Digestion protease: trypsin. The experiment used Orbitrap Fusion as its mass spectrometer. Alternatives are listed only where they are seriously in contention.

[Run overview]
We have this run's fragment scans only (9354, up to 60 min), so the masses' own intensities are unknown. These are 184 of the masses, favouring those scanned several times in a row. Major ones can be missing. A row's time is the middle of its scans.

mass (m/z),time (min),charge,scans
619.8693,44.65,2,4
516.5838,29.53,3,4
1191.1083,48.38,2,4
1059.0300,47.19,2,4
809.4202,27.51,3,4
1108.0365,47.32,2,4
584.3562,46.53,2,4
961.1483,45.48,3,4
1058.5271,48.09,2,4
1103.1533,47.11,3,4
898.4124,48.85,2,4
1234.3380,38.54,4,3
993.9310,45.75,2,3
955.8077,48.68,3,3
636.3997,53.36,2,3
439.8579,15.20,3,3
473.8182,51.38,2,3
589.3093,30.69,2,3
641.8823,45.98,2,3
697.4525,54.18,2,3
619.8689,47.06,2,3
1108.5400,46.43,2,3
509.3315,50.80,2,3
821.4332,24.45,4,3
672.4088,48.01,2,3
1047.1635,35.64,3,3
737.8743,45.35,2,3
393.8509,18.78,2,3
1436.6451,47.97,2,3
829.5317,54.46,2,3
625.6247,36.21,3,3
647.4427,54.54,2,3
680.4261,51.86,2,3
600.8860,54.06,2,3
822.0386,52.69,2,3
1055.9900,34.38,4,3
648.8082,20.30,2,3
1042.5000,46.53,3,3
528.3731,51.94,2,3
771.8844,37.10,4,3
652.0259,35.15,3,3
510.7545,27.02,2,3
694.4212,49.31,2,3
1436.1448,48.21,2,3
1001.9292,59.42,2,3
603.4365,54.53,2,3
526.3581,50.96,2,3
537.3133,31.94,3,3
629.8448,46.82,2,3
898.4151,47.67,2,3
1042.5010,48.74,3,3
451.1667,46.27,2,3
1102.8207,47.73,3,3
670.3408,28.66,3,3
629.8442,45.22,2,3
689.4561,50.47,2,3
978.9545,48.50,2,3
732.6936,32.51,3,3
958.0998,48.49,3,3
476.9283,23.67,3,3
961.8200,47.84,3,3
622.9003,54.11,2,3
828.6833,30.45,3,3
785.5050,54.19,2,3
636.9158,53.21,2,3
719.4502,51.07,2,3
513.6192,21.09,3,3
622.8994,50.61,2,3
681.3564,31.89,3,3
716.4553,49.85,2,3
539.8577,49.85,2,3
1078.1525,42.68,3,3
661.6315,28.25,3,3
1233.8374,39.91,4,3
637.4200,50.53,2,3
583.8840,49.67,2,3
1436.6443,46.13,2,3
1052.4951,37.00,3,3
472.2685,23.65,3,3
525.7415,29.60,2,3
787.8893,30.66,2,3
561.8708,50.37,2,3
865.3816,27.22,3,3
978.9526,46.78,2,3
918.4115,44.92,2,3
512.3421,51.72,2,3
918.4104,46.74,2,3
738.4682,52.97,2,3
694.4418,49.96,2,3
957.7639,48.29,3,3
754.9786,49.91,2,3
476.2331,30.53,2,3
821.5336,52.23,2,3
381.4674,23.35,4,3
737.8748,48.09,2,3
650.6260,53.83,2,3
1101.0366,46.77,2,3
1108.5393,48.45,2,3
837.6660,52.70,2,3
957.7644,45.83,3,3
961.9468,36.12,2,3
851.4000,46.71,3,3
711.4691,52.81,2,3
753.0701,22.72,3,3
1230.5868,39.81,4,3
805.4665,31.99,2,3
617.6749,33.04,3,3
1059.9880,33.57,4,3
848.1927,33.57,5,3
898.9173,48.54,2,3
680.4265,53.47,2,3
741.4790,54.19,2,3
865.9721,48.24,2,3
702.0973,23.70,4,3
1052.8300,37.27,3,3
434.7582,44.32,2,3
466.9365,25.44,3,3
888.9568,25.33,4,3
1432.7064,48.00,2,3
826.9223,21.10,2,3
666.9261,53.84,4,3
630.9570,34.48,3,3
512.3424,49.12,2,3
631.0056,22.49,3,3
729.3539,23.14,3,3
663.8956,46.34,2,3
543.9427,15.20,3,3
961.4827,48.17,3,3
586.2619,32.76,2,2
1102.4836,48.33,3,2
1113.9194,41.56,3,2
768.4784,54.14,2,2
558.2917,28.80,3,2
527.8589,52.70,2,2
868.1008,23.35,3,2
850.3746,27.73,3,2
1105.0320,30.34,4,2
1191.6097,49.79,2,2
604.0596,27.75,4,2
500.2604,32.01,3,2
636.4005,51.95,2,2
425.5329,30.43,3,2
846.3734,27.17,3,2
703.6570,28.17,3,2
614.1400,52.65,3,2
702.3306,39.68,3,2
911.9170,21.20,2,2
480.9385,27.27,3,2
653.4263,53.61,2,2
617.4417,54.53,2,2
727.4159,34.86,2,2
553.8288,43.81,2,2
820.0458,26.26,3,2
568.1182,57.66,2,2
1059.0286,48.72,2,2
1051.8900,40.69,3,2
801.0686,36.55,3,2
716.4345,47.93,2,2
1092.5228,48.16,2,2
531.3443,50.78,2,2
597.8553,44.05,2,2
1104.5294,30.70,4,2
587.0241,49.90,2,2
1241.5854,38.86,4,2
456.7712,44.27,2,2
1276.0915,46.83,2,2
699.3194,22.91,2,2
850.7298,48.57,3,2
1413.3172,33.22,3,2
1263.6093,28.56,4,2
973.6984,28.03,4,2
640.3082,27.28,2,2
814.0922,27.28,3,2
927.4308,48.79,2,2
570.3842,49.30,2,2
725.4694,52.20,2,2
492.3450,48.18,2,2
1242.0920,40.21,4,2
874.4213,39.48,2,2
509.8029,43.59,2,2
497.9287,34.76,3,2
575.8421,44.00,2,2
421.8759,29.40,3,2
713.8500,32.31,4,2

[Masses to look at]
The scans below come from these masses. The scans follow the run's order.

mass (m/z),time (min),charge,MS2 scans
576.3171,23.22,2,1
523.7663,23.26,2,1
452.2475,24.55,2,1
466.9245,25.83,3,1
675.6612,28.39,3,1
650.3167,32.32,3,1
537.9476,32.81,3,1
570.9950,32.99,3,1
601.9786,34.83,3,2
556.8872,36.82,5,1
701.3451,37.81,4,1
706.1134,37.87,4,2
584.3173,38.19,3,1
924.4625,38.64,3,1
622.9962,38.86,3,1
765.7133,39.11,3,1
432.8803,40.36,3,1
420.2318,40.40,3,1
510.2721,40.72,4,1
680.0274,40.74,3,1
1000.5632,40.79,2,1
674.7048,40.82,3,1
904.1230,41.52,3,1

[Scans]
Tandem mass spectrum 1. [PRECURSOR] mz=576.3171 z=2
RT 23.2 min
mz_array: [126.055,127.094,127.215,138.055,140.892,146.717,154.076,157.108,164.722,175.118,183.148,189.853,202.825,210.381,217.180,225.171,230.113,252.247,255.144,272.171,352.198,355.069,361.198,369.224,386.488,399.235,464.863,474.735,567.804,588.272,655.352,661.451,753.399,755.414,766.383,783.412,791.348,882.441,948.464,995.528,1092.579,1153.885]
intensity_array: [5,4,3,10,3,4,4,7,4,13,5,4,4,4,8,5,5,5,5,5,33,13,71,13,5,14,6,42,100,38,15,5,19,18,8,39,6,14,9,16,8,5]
Peak labels: 175.12: y1 +R; 272.17: y2 +P; 369.22: y3 +P; 753.40: y7; 882.44: y8 +E; 995.53: y9 +L; 399.24: b3 +RLE; 655.35: b6 +GAQ; 783.41: b7 +Q; 157.11: y1-18; 255.14: y2-17; 352.20: y3-17; 766.38: b7-17; 755.41: a7; 567.80: prec-17(2+)
Candidate peptides:
1) RLEGAQQPPR [0.99]

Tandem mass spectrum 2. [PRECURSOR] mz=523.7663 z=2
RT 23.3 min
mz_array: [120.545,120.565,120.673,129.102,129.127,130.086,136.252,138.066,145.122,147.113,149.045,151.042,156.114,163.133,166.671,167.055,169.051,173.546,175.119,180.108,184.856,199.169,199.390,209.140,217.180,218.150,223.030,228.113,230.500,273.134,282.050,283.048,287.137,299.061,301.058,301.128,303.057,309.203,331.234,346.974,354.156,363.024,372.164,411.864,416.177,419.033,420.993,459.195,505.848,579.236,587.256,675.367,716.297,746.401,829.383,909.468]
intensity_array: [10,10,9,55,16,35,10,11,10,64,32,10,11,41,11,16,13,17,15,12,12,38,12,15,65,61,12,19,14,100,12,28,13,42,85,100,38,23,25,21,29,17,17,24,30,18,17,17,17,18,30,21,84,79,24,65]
Peak labels: 147.11: y1 +K; 218.15: y2 +A; 331.23: y3 +I; 675.37: y6 +SQE; 746.40: y7 +A; 909.47: y8 +Y; 301.13: b2 +HY; 372.16: b3 +A; 459.20: b4 +S; 587.26: b5 +Q; 716.30: b6 +E; 829.38: b7 +I; 129.10: y1-18; 130.09: y1-17; 354.16: b3-18; 273.13: a2; 287.14: int(ASQ); 416.18: int(ASQE)
Candidate peptides:
1) HYASQEIAK [0.99]

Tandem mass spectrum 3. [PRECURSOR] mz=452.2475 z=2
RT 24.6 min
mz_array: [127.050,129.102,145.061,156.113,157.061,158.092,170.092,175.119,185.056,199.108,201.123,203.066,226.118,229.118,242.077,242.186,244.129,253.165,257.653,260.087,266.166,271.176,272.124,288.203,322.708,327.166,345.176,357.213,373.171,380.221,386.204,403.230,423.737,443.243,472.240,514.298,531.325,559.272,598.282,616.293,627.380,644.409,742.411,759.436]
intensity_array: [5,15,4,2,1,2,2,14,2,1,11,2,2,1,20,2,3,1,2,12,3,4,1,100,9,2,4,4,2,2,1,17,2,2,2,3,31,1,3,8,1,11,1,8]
Peak labels: 175.12: y1 +R; 288.20: y2 +I; 403.23: y3 +D; 531.33: y4 +K; 266.17: y4(2+); 644.41: y5 +I; 322.71: y5(2+); 759.44: y6 +D; 380.22: y6(2+); 423.74: y7(2+) +S; 145.06: b2 +GS; 260.09: b3 +D; 373.17: b4 +I; 616.29: b6 +KD; 158.09: y1-17; 271.18: y2-17; 386.20: y3-17; 514.30: y4-17; 257.65: y4-17(2+); 627.38: y5-17; 742.41: y6-17; 127.05: b2-18; 242.08: b3-18; 598.28: b6-18; 345.18: a4; 443.24: prec-18(2+); 185.06: int(SD-18); 201.12: int(DI-28); 203.07: int(SD); 229.12: int(DI); 242.19: int(IK); 244.13: int(KD); 357.21: int(DIK); 472.24: int(DIKD)
Candidate peptides:
1) GSDIKDIR [0.99]

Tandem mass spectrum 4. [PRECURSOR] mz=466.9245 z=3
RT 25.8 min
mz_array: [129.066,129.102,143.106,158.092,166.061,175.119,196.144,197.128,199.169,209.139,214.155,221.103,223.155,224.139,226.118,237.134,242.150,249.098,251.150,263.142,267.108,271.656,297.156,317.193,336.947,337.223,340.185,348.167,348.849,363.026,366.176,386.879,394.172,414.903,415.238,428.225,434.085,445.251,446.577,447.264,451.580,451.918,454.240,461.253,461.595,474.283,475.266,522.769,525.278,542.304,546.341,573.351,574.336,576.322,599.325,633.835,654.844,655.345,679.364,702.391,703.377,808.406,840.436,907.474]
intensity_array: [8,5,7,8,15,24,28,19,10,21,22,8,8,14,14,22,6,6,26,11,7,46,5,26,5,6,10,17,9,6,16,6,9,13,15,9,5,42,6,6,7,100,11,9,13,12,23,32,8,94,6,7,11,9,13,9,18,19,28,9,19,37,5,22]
Peak labels: 175.12: y1 +R; 317.19: y3 +AA; 445.25: y4 +Q; 542.30: y5 +P; 271.66: y5(2+); 679.36: y6 +H; 340.19: y6(2+); 808.41: y7 +E; 907.47: y8 +V; 454.24: y8(2+); 522.77: y9(2+) +H; 348.85: y9(3+); 242.15: b2 +QL; 158.09: y1-17; 428.23: y4-17; 525.28: y5-17; 263.14: y5-17(2+); 224.14: b2-18; 337.22: b3-18; 474.28: b4-18; 475.27: b4-17; 573.35: b5-18; 574.34: b5-17; 702.39: b6-18; 703.38: b6-17; 840.44: b7-17; 214.16: a2; 461.25: prec-17(3+); 209.14: int(HV-28); 223.16: int(IH-28); 226.12: int(PQ); 237.13: int(HV); 249.10: int(EH-18); 251.15: int(IH); 267.11: int(EH); 297.16: int(PQA); 348.17: int(HVE-18); 366.18: int(HVE)
Candidate peptides:
1) QLIHVEHPQAAR [0.99]

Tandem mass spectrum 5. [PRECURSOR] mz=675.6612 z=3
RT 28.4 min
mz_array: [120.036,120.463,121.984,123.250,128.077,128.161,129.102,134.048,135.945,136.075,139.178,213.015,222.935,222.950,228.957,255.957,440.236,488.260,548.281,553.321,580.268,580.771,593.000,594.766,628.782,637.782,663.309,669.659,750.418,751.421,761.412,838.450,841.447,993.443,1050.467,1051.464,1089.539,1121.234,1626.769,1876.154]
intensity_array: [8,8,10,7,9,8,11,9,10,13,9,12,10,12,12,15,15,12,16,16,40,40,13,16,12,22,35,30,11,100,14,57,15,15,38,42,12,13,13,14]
Peak labels: 440.24: y3 +HQR; 553.32: y4 +I; 751.42: y6 +PT; 838.45: y7 +S; 488.26: y8(2+) +H; 548.28: b4; 663.31: b5 +D; 993.44: b8 +C[+57.0215]LG; 1050.47: b9 +G; 637.78: b11(2+) +HS; 628.78: b11-18(2+); 669.66: prec-18(3+); 136.08: Y immonium; 1051.46: b9 isotope
Candidate peptides:
1) YRLDDC[+57.0215]LGGHSPTIHQR [0.99]

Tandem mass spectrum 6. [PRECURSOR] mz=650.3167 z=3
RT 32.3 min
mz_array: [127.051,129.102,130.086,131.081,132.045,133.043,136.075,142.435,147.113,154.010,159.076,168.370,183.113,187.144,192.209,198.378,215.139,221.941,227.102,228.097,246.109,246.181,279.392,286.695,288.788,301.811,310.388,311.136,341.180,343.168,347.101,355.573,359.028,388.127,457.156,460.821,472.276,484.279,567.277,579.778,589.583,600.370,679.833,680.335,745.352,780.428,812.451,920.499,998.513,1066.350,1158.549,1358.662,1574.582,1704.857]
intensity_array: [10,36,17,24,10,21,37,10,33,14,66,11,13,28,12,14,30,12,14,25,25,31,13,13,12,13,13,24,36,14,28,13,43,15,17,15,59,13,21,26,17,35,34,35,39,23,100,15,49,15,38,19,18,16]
Peak labels: 147.11: y1 +K; 246.18: y2 +V; 472.28: y4 +PE; 600.37: y5 +K; 812.45: y7 +PD; 998.51: y9 +GE; 1158.55: y10 +C[+57.0215]; 579.78: y10(2+); 1358.66: y12 +SL; 679.83: y12(2+); 745.35: y13(2+) +M; 159.08: b2 +TG; 246.11: b3 +S; 129.10: y1-18; 130.09: y1-17; 228.10: b3-18; 131.08: a2; 187.14: int(TL-28); 215.14: int(TL); 227.10: int(EP); 341.18: int(PDK); 347.10: int(C[+57.0215]GE); 567.28: int(PDKPE); 133.04: C(cam) immonium; 680.34: y12(2+) isotope
Candidate peptides:
1) TGSTLMSLC[+57.0215]GEPDKPEVK [0.99]

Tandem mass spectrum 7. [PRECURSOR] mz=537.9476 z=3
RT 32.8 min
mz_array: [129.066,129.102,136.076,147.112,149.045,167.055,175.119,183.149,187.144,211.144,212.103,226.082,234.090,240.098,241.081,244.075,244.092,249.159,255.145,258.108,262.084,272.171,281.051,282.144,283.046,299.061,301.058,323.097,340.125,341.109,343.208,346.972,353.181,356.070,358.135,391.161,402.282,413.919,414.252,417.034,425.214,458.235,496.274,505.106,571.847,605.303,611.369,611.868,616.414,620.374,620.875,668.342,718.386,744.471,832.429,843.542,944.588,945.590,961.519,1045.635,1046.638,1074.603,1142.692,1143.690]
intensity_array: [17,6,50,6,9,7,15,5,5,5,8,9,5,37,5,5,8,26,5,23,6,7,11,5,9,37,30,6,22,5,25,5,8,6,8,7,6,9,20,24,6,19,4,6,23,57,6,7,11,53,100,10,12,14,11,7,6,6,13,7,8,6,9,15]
Peak labels: 147.11: y1 +K; 961.52: y8; 1074.60: y9 +I; 668.34: y11(2+) +C[+57.0215]T; 129.10: y1-18; 249.16: a2; 136.08: Y immonium
Candidate peptides:
1) YIC[+57.0215]TISDKELLEK [0.90]
Likely also present: EQLPPTTVQTIVKR (3+, m/z 537.31): 175.12: y1; 258.11: b2; 402.28: y3; 616.41: y5; 744.47: y6; 843.54: y7; 944.59: y8; 1045.64: y9; 1142.69: y10

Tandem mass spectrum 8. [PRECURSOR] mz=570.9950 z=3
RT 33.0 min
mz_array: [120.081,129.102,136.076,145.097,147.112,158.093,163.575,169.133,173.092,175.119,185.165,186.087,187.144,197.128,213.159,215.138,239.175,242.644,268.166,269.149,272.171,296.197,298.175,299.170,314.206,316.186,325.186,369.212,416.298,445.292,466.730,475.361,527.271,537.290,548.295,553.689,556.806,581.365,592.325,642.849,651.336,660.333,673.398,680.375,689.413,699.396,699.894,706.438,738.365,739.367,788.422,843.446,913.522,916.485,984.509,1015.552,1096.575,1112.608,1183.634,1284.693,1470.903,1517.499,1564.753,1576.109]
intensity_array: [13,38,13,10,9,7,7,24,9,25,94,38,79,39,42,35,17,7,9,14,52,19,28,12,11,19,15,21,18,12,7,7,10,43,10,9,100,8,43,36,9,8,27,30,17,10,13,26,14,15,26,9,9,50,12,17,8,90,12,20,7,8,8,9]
Peak labels: 147.11: y1 +K; 416.30: y3 +LR; 673.40: y5 +QE; 788.42: y6 +D; 916.49: y7 +Q; 1015.55: y8 +V; 1112.61: y9 +P; 556.81: y9(2+); 1183.63: y10 +A; 592.33: y10(2+); 1284.69: y11 +T; 642.85: y11(2+); 699.40: y12(2+) +I; 213.16: b2 +VL; 314.21: b3 +T; 129.10: y1-18; 548.30: y9-17(2+); 296.20: b3-18; 581.37: b6-18; 185.17: a2; 145.10: int(TA-28); 169.13: int(PV-28); 173.09: int(TA); 187.14: int(LT-28); 197.13: int(PV); 215.14: int(LT); 268.17: int(APV); 298.18: int(TIT-18); 316.19: int(TIT); 325.19: int(PVQ); 369.21: int(TAPV); 699.89: y12(2+) isotope
Candidate peptides:
1) VLTITAPVQDQELRK [0.99]

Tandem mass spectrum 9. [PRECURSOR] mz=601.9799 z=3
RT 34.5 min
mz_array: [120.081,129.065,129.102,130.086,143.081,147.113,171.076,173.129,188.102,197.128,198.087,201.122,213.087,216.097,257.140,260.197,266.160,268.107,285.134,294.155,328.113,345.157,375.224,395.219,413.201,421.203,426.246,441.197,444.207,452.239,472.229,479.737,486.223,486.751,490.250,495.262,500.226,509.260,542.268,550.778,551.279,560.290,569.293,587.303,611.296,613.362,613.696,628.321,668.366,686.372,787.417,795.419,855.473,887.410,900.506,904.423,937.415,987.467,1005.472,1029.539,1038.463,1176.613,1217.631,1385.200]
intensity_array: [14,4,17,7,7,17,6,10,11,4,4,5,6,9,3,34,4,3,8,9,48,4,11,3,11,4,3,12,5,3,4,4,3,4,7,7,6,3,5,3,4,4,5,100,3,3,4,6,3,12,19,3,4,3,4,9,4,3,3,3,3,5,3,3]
Peak labels: 147.11: y1 +K; 260.20: y2 +L; 375.22: y3 +D; 490.25: y4 +D; 587.30: y5 +P; 294.16: y5(2+); 686.37: y6 +V; 787.42: y7 +T; 900.51: y8 +I; 1029.54: y9 +E; 1176.61: y10 +F; 216.10: b2 +NT; 500.23: b4 +FH; 628.32: b5 +K; 904.42: b7 +FE; 509.26: b8(2+) +I; 1217.63: b10 +TV; 129.10: y1-18; 130.09: y1-17; 569.29: y5-18; 668.37: y6-18; 198.09: b2-18; 345.16: b3-18; 611.30: b5-17; 887.41: b7-17; 444.21: b7-17(2+); 550.78: b9-18(2+); 188.10: a2; 472.23: a4; 173.13: int(TV-28); 197.13: int(VP); 201.12: int(TV); 213.09: int(PD); 257.14: int(FH-28); 266.16: int(HK); 285.13: int(FH); 328.11: int(PDD); 413.20: int(TVPD); 441.20: int(PDDL); 542.27: int(HKFE); 120.08: F immonium; 551.28: b9-18(2+) isotope
Candidate peptides:
1) NTFHKFEITVPDDLK [0.99]

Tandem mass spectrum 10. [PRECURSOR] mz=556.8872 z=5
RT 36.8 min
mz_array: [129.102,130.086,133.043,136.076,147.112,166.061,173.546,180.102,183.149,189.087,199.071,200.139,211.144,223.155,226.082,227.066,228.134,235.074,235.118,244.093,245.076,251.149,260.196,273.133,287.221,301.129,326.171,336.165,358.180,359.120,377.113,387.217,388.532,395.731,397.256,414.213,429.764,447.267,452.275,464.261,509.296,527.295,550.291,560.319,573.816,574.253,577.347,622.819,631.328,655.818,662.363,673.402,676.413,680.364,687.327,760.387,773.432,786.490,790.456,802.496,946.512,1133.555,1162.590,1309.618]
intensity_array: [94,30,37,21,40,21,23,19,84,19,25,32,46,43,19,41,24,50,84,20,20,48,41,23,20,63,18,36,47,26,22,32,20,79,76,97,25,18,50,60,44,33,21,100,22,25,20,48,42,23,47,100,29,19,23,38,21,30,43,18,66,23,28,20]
Peak labels: 147.11: y1 +K; 260.20: y2 +I; 397.26: y3 +H; 560.32: y4 +Y; 673.40: y5 +L; 786.49: y6 +L; 946.51: y7 +C[+57.0215]; 1162.59: y9 +SE; 1309.62: y10 +M[+15.9949]; 760.39: y12(2+) +PL; 464.26: b4; 577.35: b5 +L; 676.41: b6 +V; 790.46: b7 +N; 395.73: b7(2+); 452.28: b8(2+) +L; 509.30: b9(2+) +N; 573.82: b10(2+) +E; 631.33: b11(2+) +D; 129.10: y1-18; 130.09: y1-17; 773.43: b7-17; 387.22: b7-17(2+); 622.82: b11-17(2+); 183.15: int(PL-28); 200.14: int(NL-28); 211.14: int(PL); 223.16: int(HL-28); 226.08: int(NE-18); 227.07: int(ED-18); 228.13: int(NL); 235.07: int(M[+15.9949]S); 235.12: int(PH); 244.09: int(NE); 245.08: int(ED); 251.15: int(HL); 273.13: int(YH-28); 301.13: int(YH); 326.17: int(DPL); 336.17: int(TPH); 358.18: int(PLM[+15.9949]); 359.12: int(NED); 377.11: int(SEC[+57.0215]); 414.21: int(LYH); 447.27: int(PHLV); 527.30: int(LLYH); 574.25: int(PLM[+15.9949]SE); 133.04: C(cam) immonium; 136.08: Y immonium
Candidate peptides:
1) KTPHLVNLNEDPLM[+15.9949]SEC[+57.0215]LLYHIK [0.99]

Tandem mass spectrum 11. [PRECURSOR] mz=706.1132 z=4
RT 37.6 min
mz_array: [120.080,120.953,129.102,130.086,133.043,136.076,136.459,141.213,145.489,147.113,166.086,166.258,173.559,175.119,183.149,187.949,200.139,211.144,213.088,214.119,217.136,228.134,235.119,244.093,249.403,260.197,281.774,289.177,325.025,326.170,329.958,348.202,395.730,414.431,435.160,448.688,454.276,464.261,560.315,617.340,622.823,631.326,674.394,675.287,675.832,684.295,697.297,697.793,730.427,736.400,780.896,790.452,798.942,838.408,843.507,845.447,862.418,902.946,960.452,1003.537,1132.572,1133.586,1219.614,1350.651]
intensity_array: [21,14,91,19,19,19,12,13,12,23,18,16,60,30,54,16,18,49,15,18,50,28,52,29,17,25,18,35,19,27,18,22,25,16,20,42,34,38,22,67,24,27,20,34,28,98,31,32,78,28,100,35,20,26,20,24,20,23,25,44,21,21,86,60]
Against scan 10, this peptide measures about 41.02 Da heavier. Recurring here: scan 10's b4, b7, b7(2+), b11(2+), y1 and y2. Shifted by that mass, divided by the ion's charge: scan 10's y10 to 1350.65, y12(2+) to 780.90.
Peak labels: 147.11: y1 +K; 260.20: y2 +I; 454.28: y3 +H[+57.0215]; 617.34: y4 +Y; 730.43: y5 +L; 843.51: y6 +L; 1003.54: y7 +C[+57.0215]; 1132.57: y8 +E; 1219.61: y9 +S; 1350.65: y10 +M; 675.83: y10(2+); 780.90: y12(2+) +PL; 838.41: y13(2+) +D; 902.95: y14(2+) +E; 464.26: b4; 289.18: b5(2+) +L; 790.45: b7 +VN; 395.73: b7(2+); 631.33: b11(2+); 736.40: b13(2+) +PL; 845.45: b15(2+) +MS; 129.10: y1-18; 130.09: y1-17; 560.32: b5-17; 622.82: b11-17(2+); 183.15: int(PL-28); 200.14: int(NL-28); 211.14: int(PL); 213.09: int(DP); 214.12: int(VN); 228.13: int(NL); 235.12: int(PH); 244.09: int(NE); 326.17: int(DPL); 348.20: int(PHL); 674.39: int(PHLVNL); 133.04: C(cam) immonium; 136.08: Y immonium
Candidate peptides:
1) KTPHLVNLNEDPLMSEC[+57.0215]LLYH[+57.0215]IK [0.90]

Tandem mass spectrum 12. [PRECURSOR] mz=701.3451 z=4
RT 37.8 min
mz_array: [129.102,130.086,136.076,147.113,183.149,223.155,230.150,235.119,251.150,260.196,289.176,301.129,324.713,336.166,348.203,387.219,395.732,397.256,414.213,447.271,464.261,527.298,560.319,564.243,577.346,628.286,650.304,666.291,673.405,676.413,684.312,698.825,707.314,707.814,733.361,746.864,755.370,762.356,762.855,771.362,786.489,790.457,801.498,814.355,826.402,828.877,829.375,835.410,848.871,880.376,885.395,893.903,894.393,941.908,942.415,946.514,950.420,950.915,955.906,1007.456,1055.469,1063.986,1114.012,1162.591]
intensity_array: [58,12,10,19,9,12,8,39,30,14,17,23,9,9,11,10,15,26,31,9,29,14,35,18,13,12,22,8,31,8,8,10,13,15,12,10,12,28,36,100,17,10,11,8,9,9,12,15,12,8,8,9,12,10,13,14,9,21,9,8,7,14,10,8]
Against scan 11, the neutral mass is about 19.07 Da lighter. Shared peaks include scan 11's b4, b5(2+), b7, b7(2+), y1 and y2. Shifted by that mass, divided by the ion's charge: scan 11's y13(2+) to 828.88.
Peak labels: 147.11: y1 +K; 260.20: y2 +I; 397.26: y3 +H; 560.32: y4 +Y; 673.41: y5 +L; 786.49: y6 +L; 946.51: y7 +C[+57.0215]; 1162.59: y9 +SE; 828.88: y13(2+); 950.42: y15(2+) +NE; 1063.99: y17(2+) +NL; 230.15: b2 +KT; 464.26: b4 +PH; 577.35: b5 +L; 289.18: b5(2+); 676.41: b6 +V; 790.46: b7 +N; 395.73: b7(2+); 650.30: b11(2+); 698.83: b12(2+) +P; 755.37: b13(2+) +L; 129.10: y1-18; 130.09: y1-17; 941.91: y15-17(2+); 1055.47: y17-17(2+); 387.22: b7-17(2+); 746.86: b13-17(2+); 336.17: int(TPH); 348.20: int(PHL); 414.21: int(LYH); 447.27: int(PHLV); 527.30: int(LLYH); 136.08: Y immonium; 829.38: y13(2+) isotope; 942.42: y15-17(2+) isotope
Candidate peptides:
1) KTPHLVNLNEDPLMSEC[+57.0215]LLYHIK with a calcium ion in place of two protons (+37.947 Da); the site is not settled [0.90]

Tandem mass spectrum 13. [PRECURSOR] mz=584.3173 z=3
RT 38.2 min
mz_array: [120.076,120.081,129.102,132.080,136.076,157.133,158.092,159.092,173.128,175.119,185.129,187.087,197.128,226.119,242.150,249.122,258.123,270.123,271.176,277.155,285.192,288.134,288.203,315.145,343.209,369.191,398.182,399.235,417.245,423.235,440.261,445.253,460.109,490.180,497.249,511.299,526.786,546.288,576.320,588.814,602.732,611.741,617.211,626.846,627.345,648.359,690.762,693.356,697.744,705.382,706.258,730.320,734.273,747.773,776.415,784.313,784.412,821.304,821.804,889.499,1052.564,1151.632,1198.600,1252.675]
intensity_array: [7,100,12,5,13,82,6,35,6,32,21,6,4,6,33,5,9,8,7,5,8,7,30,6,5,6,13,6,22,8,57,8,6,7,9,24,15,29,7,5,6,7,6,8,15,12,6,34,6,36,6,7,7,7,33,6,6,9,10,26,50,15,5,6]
Peak labels: 175.12: y1 +R; 343.21: y3 +PA; 440.26: y4 +P; 511.30: y5 +A; 648.36: y6 +H; 705.38: y7 +G; 776.42: y8 +A; 889.50: y9 +L; 445.25: y9(2+); 1052.56: y10 +Y; 526.79: y10(2+); 1151.63: y11 +V; 576.32: y11(2+); 1252.68: y12 +T; 626.85: y12(2+); 185.13: b2 +AL; 242.15: b3 +G; 158.09: y1-17; 423.24: y4-17; 157.13: a2; 258.12: int(AW); 270.12: int(WT-18); 277.16: int(YL); 288.13: int(WT); 315.15: int(GAW); 136.08: Y immonium; 159.09: W immonium
Candidate peptides:
1) ALGAWTVYLAGHAPPAR [0.99]

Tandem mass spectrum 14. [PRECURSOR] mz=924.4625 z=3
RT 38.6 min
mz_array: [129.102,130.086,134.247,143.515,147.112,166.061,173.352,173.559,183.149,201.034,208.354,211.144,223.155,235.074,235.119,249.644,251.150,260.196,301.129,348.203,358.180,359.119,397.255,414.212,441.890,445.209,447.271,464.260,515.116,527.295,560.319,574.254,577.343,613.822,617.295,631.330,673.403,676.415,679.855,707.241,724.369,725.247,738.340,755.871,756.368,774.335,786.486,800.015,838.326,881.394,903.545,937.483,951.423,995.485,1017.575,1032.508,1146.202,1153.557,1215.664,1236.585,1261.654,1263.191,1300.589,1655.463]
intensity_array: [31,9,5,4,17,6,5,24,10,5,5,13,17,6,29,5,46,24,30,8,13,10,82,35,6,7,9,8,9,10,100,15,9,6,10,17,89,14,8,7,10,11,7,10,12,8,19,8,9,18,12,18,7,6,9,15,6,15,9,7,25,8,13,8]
Relative to scan 10, the neutral mass is about 9.03 Da lighter. The peaks in common include scan 10's b6, b11(2+), y1, y2, y3, y4, y5 and y6. Moved by the same mass, divided by the ion's charge: that scan's y7 to 937.48, y9 to 1153.56, y10 to 1300.59, y12(2+) to 755.87.
Peak labels: 147.11: y1 +K; 260.20: y2 +I; 397.26: y3 +H; 560.32: y4 +Y; 673.40: y5 +L; 786.49: y6 +L; 937.48: y7 +C[+47.9847]; 1153.56: y9 +SE; 1300.59: y10 +M[+15.9949]; 755.87: y12(2+) +PL; 464.26: b4; 577.34: b5 +L; 676.42: b6 +V; 903.55: b8 +NL; 1017.58: b9 +N; 1261.65: b11 +ED; 631.33: b11(2+); 679.86: b12(2+) +P; 129.10: y1-18; 130.09: y1-17; 1236.59: y10-64; 183.15: int(PL-28); 211.14: int(PL); 223.16: int(HL-28); 235.07: int(M[+15.9949]S); 235.12: int(PH); 251.15: int(HL); 301.13: int(YH); 348.20: int(PHL); 358.18: int(PLM[+15.9949]); 359.12: int(NED); 414.21: int(LYH); 445.21: int(PLM[+15.9949]S); 447.27: int(PHLV); 527.30: int(LLYH); 574.25: int(PLM[+15.9949]SE); 725.25: int(PLM[+15.9949]SEC[+47.9847]); 756.37: y12(2+) isotope
Candidate peptides:
1) KTPHLVNLNEDPLM[+15.9949]SEC[+47.9847]LLYHIK [0.90]

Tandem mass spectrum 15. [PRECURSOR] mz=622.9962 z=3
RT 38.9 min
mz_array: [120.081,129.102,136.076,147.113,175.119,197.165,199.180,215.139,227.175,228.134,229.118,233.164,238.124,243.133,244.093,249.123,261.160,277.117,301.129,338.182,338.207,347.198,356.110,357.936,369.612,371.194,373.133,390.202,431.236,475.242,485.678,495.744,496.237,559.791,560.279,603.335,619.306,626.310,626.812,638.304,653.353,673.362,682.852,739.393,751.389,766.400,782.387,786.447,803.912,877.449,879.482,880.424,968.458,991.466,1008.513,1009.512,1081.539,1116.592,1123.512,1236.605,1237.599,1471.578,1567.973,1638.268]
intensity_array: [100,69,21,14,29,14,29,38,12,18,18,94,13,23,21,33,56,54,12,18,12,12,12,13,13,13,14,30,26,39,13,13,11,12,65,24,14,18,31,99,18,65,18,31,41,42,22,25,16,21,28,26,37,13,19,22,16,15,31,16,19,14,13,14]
Peak labels: 147.11: y1 +K; 603.34: y4 +HYR; 766.40: y5 +Y; 879.48: y6 +I; 626.31: y9(2+) +DQE; 682.85: y10(2+) +L; 739.39: y11(2+) +L; 803.91: y12(2+) +E; 877.45: y13(2+) +F; 261.16: b2 +LF; 390.20: b3 +E; 129.10: y1-18; 559.79: y8-18(2+); 560.28: y8-17(2+); 233.16: a2; 371.19: int(QEI); 373.13: int(DQE); 120.08: F immonium; 136.08: Y immonium
Candidate peptides:
1) LFELLDQEIYHYRK [0.99]

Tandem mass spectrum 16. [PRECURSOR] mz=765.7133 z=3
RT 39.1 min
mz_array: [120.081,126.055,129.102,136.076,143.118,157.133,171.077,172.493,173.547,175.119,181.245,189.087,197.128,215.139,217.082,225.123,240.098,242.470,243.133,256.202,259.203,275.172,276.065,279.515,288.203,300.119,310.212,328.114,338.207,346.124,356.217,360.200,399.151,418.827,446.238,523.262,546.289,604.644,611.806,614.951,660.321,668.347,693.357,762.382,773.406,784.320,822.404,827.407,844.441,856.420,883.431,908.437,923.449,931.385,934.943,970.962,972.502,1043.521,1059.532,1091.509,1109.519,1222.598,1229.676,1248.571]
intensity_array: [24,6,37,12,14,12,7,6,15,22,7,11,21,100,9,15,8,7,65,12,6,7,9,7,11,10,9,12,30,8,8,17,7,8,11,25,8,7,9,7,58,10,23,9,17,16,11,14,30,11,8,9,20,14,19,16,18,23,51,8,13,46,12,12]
Peak labels: 175.12: y1 +R; 360.20: y3 +AN; 523.26: y4 +Y; 660.32: y5 +H; 773.41: y6 +I; 844.44: y7 +A; 972.50: y8 +Q; 1059.53: y9 +S; 1222.60: y10 +Y; 611.81: y10(2+); 668.35: y11(2+) +L; 762.38: y13(2+) +ST; 934.94: y16(2+) +SEE; 243.13: b2 +EL; 356.22: b3 +I; 827.41: y7-17; 225.12: b2-18; 338.21: b3-18; 215.14: a2; 171.08: int(ST-18); 189.09: int(ST); 217.08: int(SE); 328.11: int(SEE-18); 346.12: int(SEE); 136.08: Y immonium
Candidate peptides:
1) ELIASEESTLYSQAIHYANR [0.99]
Likely also present: FDKDYDFEQANTEFEELR (3+, m/z 766.01): 288.20: y2; 546.29: y4; 693.36: y5; 784.32: b6; 822.40: y6; 923.45: y7; 931.39: b7

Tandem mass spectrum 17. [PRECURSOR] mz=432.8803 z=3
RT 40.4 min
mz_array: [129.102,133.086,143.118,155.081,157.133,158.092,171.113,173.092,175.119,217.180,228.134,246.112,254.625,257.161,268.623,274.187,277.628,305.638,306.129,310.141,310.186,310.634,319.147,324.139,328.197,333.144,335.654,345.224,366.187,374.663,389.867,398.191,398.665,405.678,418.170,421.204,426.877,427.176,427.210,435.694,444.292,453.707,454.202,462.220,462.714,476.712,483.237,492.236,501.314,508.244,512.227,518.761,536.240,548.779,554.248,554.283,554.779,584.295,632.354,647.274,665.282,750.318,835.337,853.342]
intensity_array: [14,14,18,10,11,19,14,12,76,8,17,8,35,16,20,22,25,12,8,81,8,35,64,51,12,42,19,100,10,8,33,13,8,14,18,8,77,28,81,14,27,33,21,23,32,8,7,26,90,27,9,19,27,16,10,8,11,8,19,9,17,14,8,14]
Peak labels: 175.12: y1 +R; 274.19: y2 +V; 345.22: y3 +A; 444.29: y4 +V; 501.31: y5 +G; 632.35: y6 +M; 435.69: y8(2+) +AE[+37.9469]; 492.24: y9(2+) +L; 548.78: y10(2+) +L; 366.19: y10(3+); 584.30: y11(2+) +A; 389.87: y11(3+); 665.28: b6; 853.34: b8 +MG; 158.09: y1-17; 257.16: y2-17; 328.20: y3-17; 647.27: b6-18; 835.34: b8-18; 173.09: a2; 426.88: prec-18(3+); 427.21: prec-17(3+); 143.12: int(VA-28); 171.11: int(VA); 228.13: int(GVA)
Candidate peptides:
1) EALLAEMGVAVR with a calcium ion in place of two protons (+37.947 Da) (unlocalised) [0.90]

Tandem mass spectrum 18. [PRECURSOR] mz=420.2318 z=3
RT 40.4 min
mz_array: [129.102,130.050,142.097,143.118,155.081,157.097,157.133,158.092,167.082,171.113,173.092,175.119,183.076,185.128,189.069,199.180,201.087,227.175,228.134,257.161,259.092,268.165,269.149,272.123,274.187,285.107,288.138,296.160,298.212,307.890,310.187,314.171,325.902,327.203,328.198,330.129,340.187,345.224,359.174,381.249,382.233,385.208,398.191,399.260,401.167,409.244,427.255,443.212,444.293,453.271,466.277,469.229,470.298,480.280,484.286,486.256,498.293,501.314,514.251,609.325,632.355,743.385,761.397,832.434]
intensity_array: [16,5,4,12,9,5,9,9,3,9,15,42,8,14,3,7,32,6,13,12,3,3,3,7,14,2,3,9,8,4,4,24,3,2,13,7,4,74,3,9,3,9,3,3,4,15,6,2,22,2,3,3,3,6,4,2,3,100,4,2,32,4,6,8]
Compared with scan 17, the neutral mass is about 37.95 Da lighter. Shared peaks include that scan's y1, y2, y3, y4, y5 and y6.
Peak labels: 175.12: y1 +R; 274.19: y2 +V; 345.22: y3 +A; 444.29: y4 +V; 501.31: y5 +G; 632.36: y6 +M; 761.40: y7 +E; 832.43: y8 +A; 201.09: b2 +EA; 314.17: b3 +L; 427.26: b4 +L; 498.29: b5 +A; 158.09: y1-17; 257.16: y2-17; 328.20: y3-17; 484.29: y5-17; 743.39: y7-18; 183.08: b2-18; 296.16: b3-18; 409.24: b4-18; 480.28: b5-18; 609.33: b6-18; 173.09: a2; 399.26: a4; 470.30: a5; 129.10: int(GV-28); 143.12: int(VA-28); 157.10: int(GV); 157.13: int(AL-28); 171.11: int(VA); 185.13: int(AL); 189.07: int(MG); 199.18: int(LL-28); 227.18: int(LL); 228.13: int(GVA); 288.14: int(MGV); 298.21: int(ALL); 327.20: int(GVAV); 359.17: int(MGVA)
Candidate peptides:
1) EALLAEMGVAVR [0.99]

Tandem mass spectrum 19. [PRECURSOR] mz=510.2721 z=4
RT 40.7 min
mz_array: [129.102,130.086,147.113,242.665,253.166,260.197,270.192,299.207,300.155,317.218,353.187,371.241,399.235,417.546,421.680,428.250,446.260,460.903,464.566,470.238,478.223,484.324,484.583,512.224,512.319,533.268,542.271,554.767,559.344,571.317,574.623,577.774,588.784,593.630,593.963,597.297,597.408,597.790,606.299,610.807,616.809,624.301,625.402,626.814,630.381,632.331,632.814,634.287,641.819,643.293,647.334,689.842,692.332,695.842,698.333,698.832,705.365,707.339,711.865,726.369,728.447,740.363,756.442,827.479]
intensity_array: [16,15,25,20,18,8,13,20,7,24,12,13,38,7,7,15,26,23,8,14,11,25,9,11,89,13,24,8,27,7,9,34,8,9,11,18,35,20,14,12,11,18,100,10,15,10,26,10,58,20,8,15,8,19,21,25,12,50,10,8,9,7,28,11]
Peak labels: no ion series assigned
Candidate peptides: not identified

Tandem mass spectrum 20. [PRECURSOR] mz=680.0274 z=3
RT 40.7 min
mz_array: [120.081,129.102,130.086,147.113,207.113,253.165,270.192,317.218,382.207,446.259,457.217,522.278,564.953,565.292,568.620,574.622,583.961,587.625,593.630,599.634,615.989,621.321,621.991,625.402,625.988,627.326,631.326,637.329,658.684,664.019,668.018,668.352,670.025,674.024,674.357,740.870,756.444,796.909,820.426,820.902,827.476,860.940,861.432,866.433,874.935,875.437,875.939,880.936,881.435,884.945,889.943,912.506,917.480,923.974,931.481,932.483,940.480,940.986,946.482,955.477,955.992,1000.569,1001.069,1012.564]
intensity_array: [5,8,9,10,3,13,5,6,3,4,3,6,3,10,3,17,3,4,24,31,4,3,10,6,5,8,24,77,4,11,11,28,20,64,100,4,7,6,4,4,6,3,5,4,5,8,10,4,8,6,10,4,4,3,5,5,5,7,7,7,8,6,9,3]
Peak labels: no ion series assigned
Candidate peptides: no peptide assigned

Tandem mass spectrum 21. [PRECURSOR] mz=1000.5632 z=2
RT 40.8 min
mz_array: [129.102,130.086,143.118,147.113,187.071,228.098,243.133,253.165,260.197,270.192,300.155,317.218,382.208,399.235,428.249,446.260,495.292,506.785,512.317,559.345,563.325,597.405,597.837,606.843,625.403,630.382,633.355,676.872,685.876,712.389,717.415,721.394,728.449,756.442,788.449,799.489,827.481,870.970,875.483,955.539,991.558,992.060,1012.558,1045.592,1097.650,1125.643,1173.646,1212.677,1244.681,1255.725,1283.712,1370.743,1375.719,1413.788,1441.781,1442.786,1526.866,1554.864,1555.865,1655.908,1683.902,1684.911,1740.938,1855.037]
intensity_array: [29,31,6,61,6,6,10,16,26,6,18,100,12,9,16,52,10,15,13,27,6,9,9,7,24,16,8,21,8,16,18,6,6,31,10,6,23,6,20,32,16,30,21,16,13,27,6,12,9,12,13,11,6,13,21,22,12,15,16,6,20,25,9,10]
Peak labels: 147.11: y1 +K; 260.20: y2 +L; 317.22: y3 +G; 446.26: y4 +E; 559.35: y5 +L; 630.38: y6 +A; 717.42: y7 +S; 788.45: y8 +A; 875.48: y9 +S; 1045.59: y11 +GL; 1173.65: y12 +Q; 1244.68: y13 +A; 1375.72: y14 +M; 270.19: b2 +LR; 399.24: b3 +E; 512.32: b4 +L; 625.40: b5 +L; 756.44: b6 +M; 827.48: b7 +A; 955.54: b8 +Q; 1012.56: b9 +G; 506.79: b9(2+); 1125.64: b10 +L; 563.33: b10(2+); 1212.68: b11 +S; 606.84: b11(2+); 1283.71: b12 +A; 1370.74: b13 +S; 685.88: b13(2+); 1441.78: b14 +A; 721.39: b14(2+); 1554.86: b15 +L; 1683.90: b16 +E; 1740.94: b17 +G; 870.97: b17(2+); 129.10: y1-18; 130.09: y1-17; 428.25: y4-18; 253.17: b2-17; 382.21: b3-17; 495.29: b4-17; 597.84: b11-18(2+); 633.36: b12-18(2+); 676.87: b13-18(2+); 712.39: b14-18(2+); 597.41: a5; 728.45: a6; 799.49: a7; 1097.65: a10; 1255.73: a12; 1413.79: a14; 1526.87: a15; 1655.91: a16; 991.56: prec-18(2+); 187.07: int(EG); 243.13: int(EL); 300.16: int(LEG); 992.06: prec-18(2+) isotope; 1442.79: b14 isotope; 1555.87: b15 isotope; 1684.91: b16 isotope
Candidate peptides:
1) LRELLMAQGLSASALEGLK [0.99]

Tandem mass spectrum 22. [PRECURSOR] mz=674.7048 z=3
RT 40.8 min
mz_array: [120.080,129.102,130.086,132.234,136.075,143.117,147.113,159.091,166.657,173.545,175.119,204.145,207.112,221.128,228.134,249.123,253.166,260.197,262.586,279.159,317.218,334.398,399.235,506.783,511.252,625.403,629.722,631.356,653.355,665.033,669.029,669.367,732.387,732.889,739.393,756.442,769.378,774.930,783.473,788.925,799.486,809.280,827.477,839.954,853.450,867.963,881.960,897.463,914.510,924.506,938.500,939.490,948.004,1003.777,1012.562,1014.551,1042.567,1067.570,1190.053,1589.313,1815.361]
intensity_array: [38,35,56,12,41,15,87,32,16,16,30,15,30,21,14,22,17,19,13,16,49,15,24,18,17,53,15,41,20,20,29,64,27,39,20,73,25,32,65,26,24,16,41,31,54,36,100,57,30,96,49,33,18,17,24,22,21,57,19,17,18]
Peak labels: no ion series assigned
Candidate peptides: unassigned

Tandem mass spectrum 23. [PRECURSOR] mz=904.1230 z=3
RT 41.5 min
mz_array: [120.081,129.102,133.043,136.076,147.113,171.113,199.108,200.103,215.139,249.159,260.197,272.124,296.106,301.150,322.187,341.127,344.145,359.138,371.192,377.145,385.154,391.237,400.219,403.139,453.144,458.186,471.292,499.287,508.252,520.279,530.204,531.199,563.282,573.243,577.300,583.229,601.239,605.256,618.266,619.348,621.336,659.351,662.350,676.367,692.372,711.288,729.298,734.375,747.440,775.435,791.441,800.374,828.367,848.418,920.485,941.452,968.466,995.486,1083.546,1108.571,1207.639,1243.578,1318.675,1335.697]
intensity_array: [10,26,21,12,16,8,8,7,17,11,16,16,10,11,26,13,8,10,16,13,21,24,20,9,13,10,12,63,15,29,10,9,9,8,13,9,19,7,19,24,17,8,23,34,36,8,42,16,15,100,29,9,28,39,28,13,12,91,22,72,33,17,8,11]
Peak labels: 147.11: y1 +K; 260.20: y2 +L; 391.24: y3 +M; 520.28: y4 +E; 619.35: y5 +V; 734.38: y6 +D; 848.42: y7 +N; 995.49: y8 +F; 1108.57: y9 +I; 1207.64: y10 +V; 1335.70: y11 +Q; 968.47: y18(2+); 577.30: b5; 676.37: b6 +V; 775.44: b7 +V; 129.10: y1-18; 1318.68: y11-17; 249.16: a2; 747.44: a7; 171.11: int(PT-28); 199.11: int(PT); 200.10: int(AQ); 272.12: int(GDV); 301.15: int(KGD); 341.13: int(PTC[+57.0215]-18); 344.15: int(DVE); 359.14: int(PTC[+57.0215]); 371.19: int(GDVV); 377.15: int(FND); 400.22: int(KGDV); 458.19: int(NDVE); 530.20: int(PTC[+57.0215]GGG); 120.08: F immonium; 133.04: C(cam) immonium; 136.08: Y immonium
Candidate peptides:
1) LYKGDVVPTC[+57.0215]GGGAQVIFNDVEMLK [0.99]

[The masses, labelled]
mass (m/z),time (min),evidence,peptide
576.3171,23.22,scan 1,RLEGAQQPPR
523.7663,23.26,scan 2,HYASQEIAK
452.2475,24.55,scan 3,GSDIKDIR
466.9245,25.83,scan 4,QLIHVEHPQAAR
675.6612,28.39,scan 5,YRLDDC[+57.0215]LGGHSPTIHQR
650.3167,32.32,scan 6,TGSTLMSLC[+57.0215]GEPDKPEVK
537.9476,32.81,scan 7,YIC[+57.0215]TISDKELLEK
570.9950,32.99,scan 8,VLTITAPVQDQELRK
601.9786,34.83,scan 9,NTFHKFEITVPDDLK
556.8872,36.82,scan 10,KTPHLVNLNEDPLM[+15.9949]SEC[+57.0215]LLYHIK
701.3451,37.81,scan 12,KTPHLVNLNEDPLMSEC[+57.0215]LLYHIK with a calcium ion in place of two protons (+37.947 Da) (unlocalised)
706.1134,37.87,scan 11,KTPHLVNLNEDPLMSEC[+57.0215]LLYH[+57.0215]IK
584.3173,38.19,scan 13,ALGAWTVYLAGHAPPAR
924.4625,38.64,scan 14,KTPHLVNLNEDPLM[+15.9949]SEC[+47.9847]LLYHIK
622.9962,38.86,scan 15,LFELLDQEIYHYRK
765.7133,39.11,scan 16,ELIASEESTLYSQAIHYANR
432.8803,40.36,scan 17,EALLAEMGVAVR with a calcium ion in place of two protons (+37.947 Da) (unlocalised)
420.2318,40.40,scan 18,EALLAEMGVAVR
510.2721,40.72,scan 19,unlabelled
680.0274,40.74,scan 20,unlabelled
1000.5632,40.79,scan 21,LRELLMAQGLSASALEGLK
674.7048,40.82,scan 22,unlabelled
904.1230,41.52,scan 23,LYKGDVVPTC[+57.0215]GGGAQVIFNDVEMLK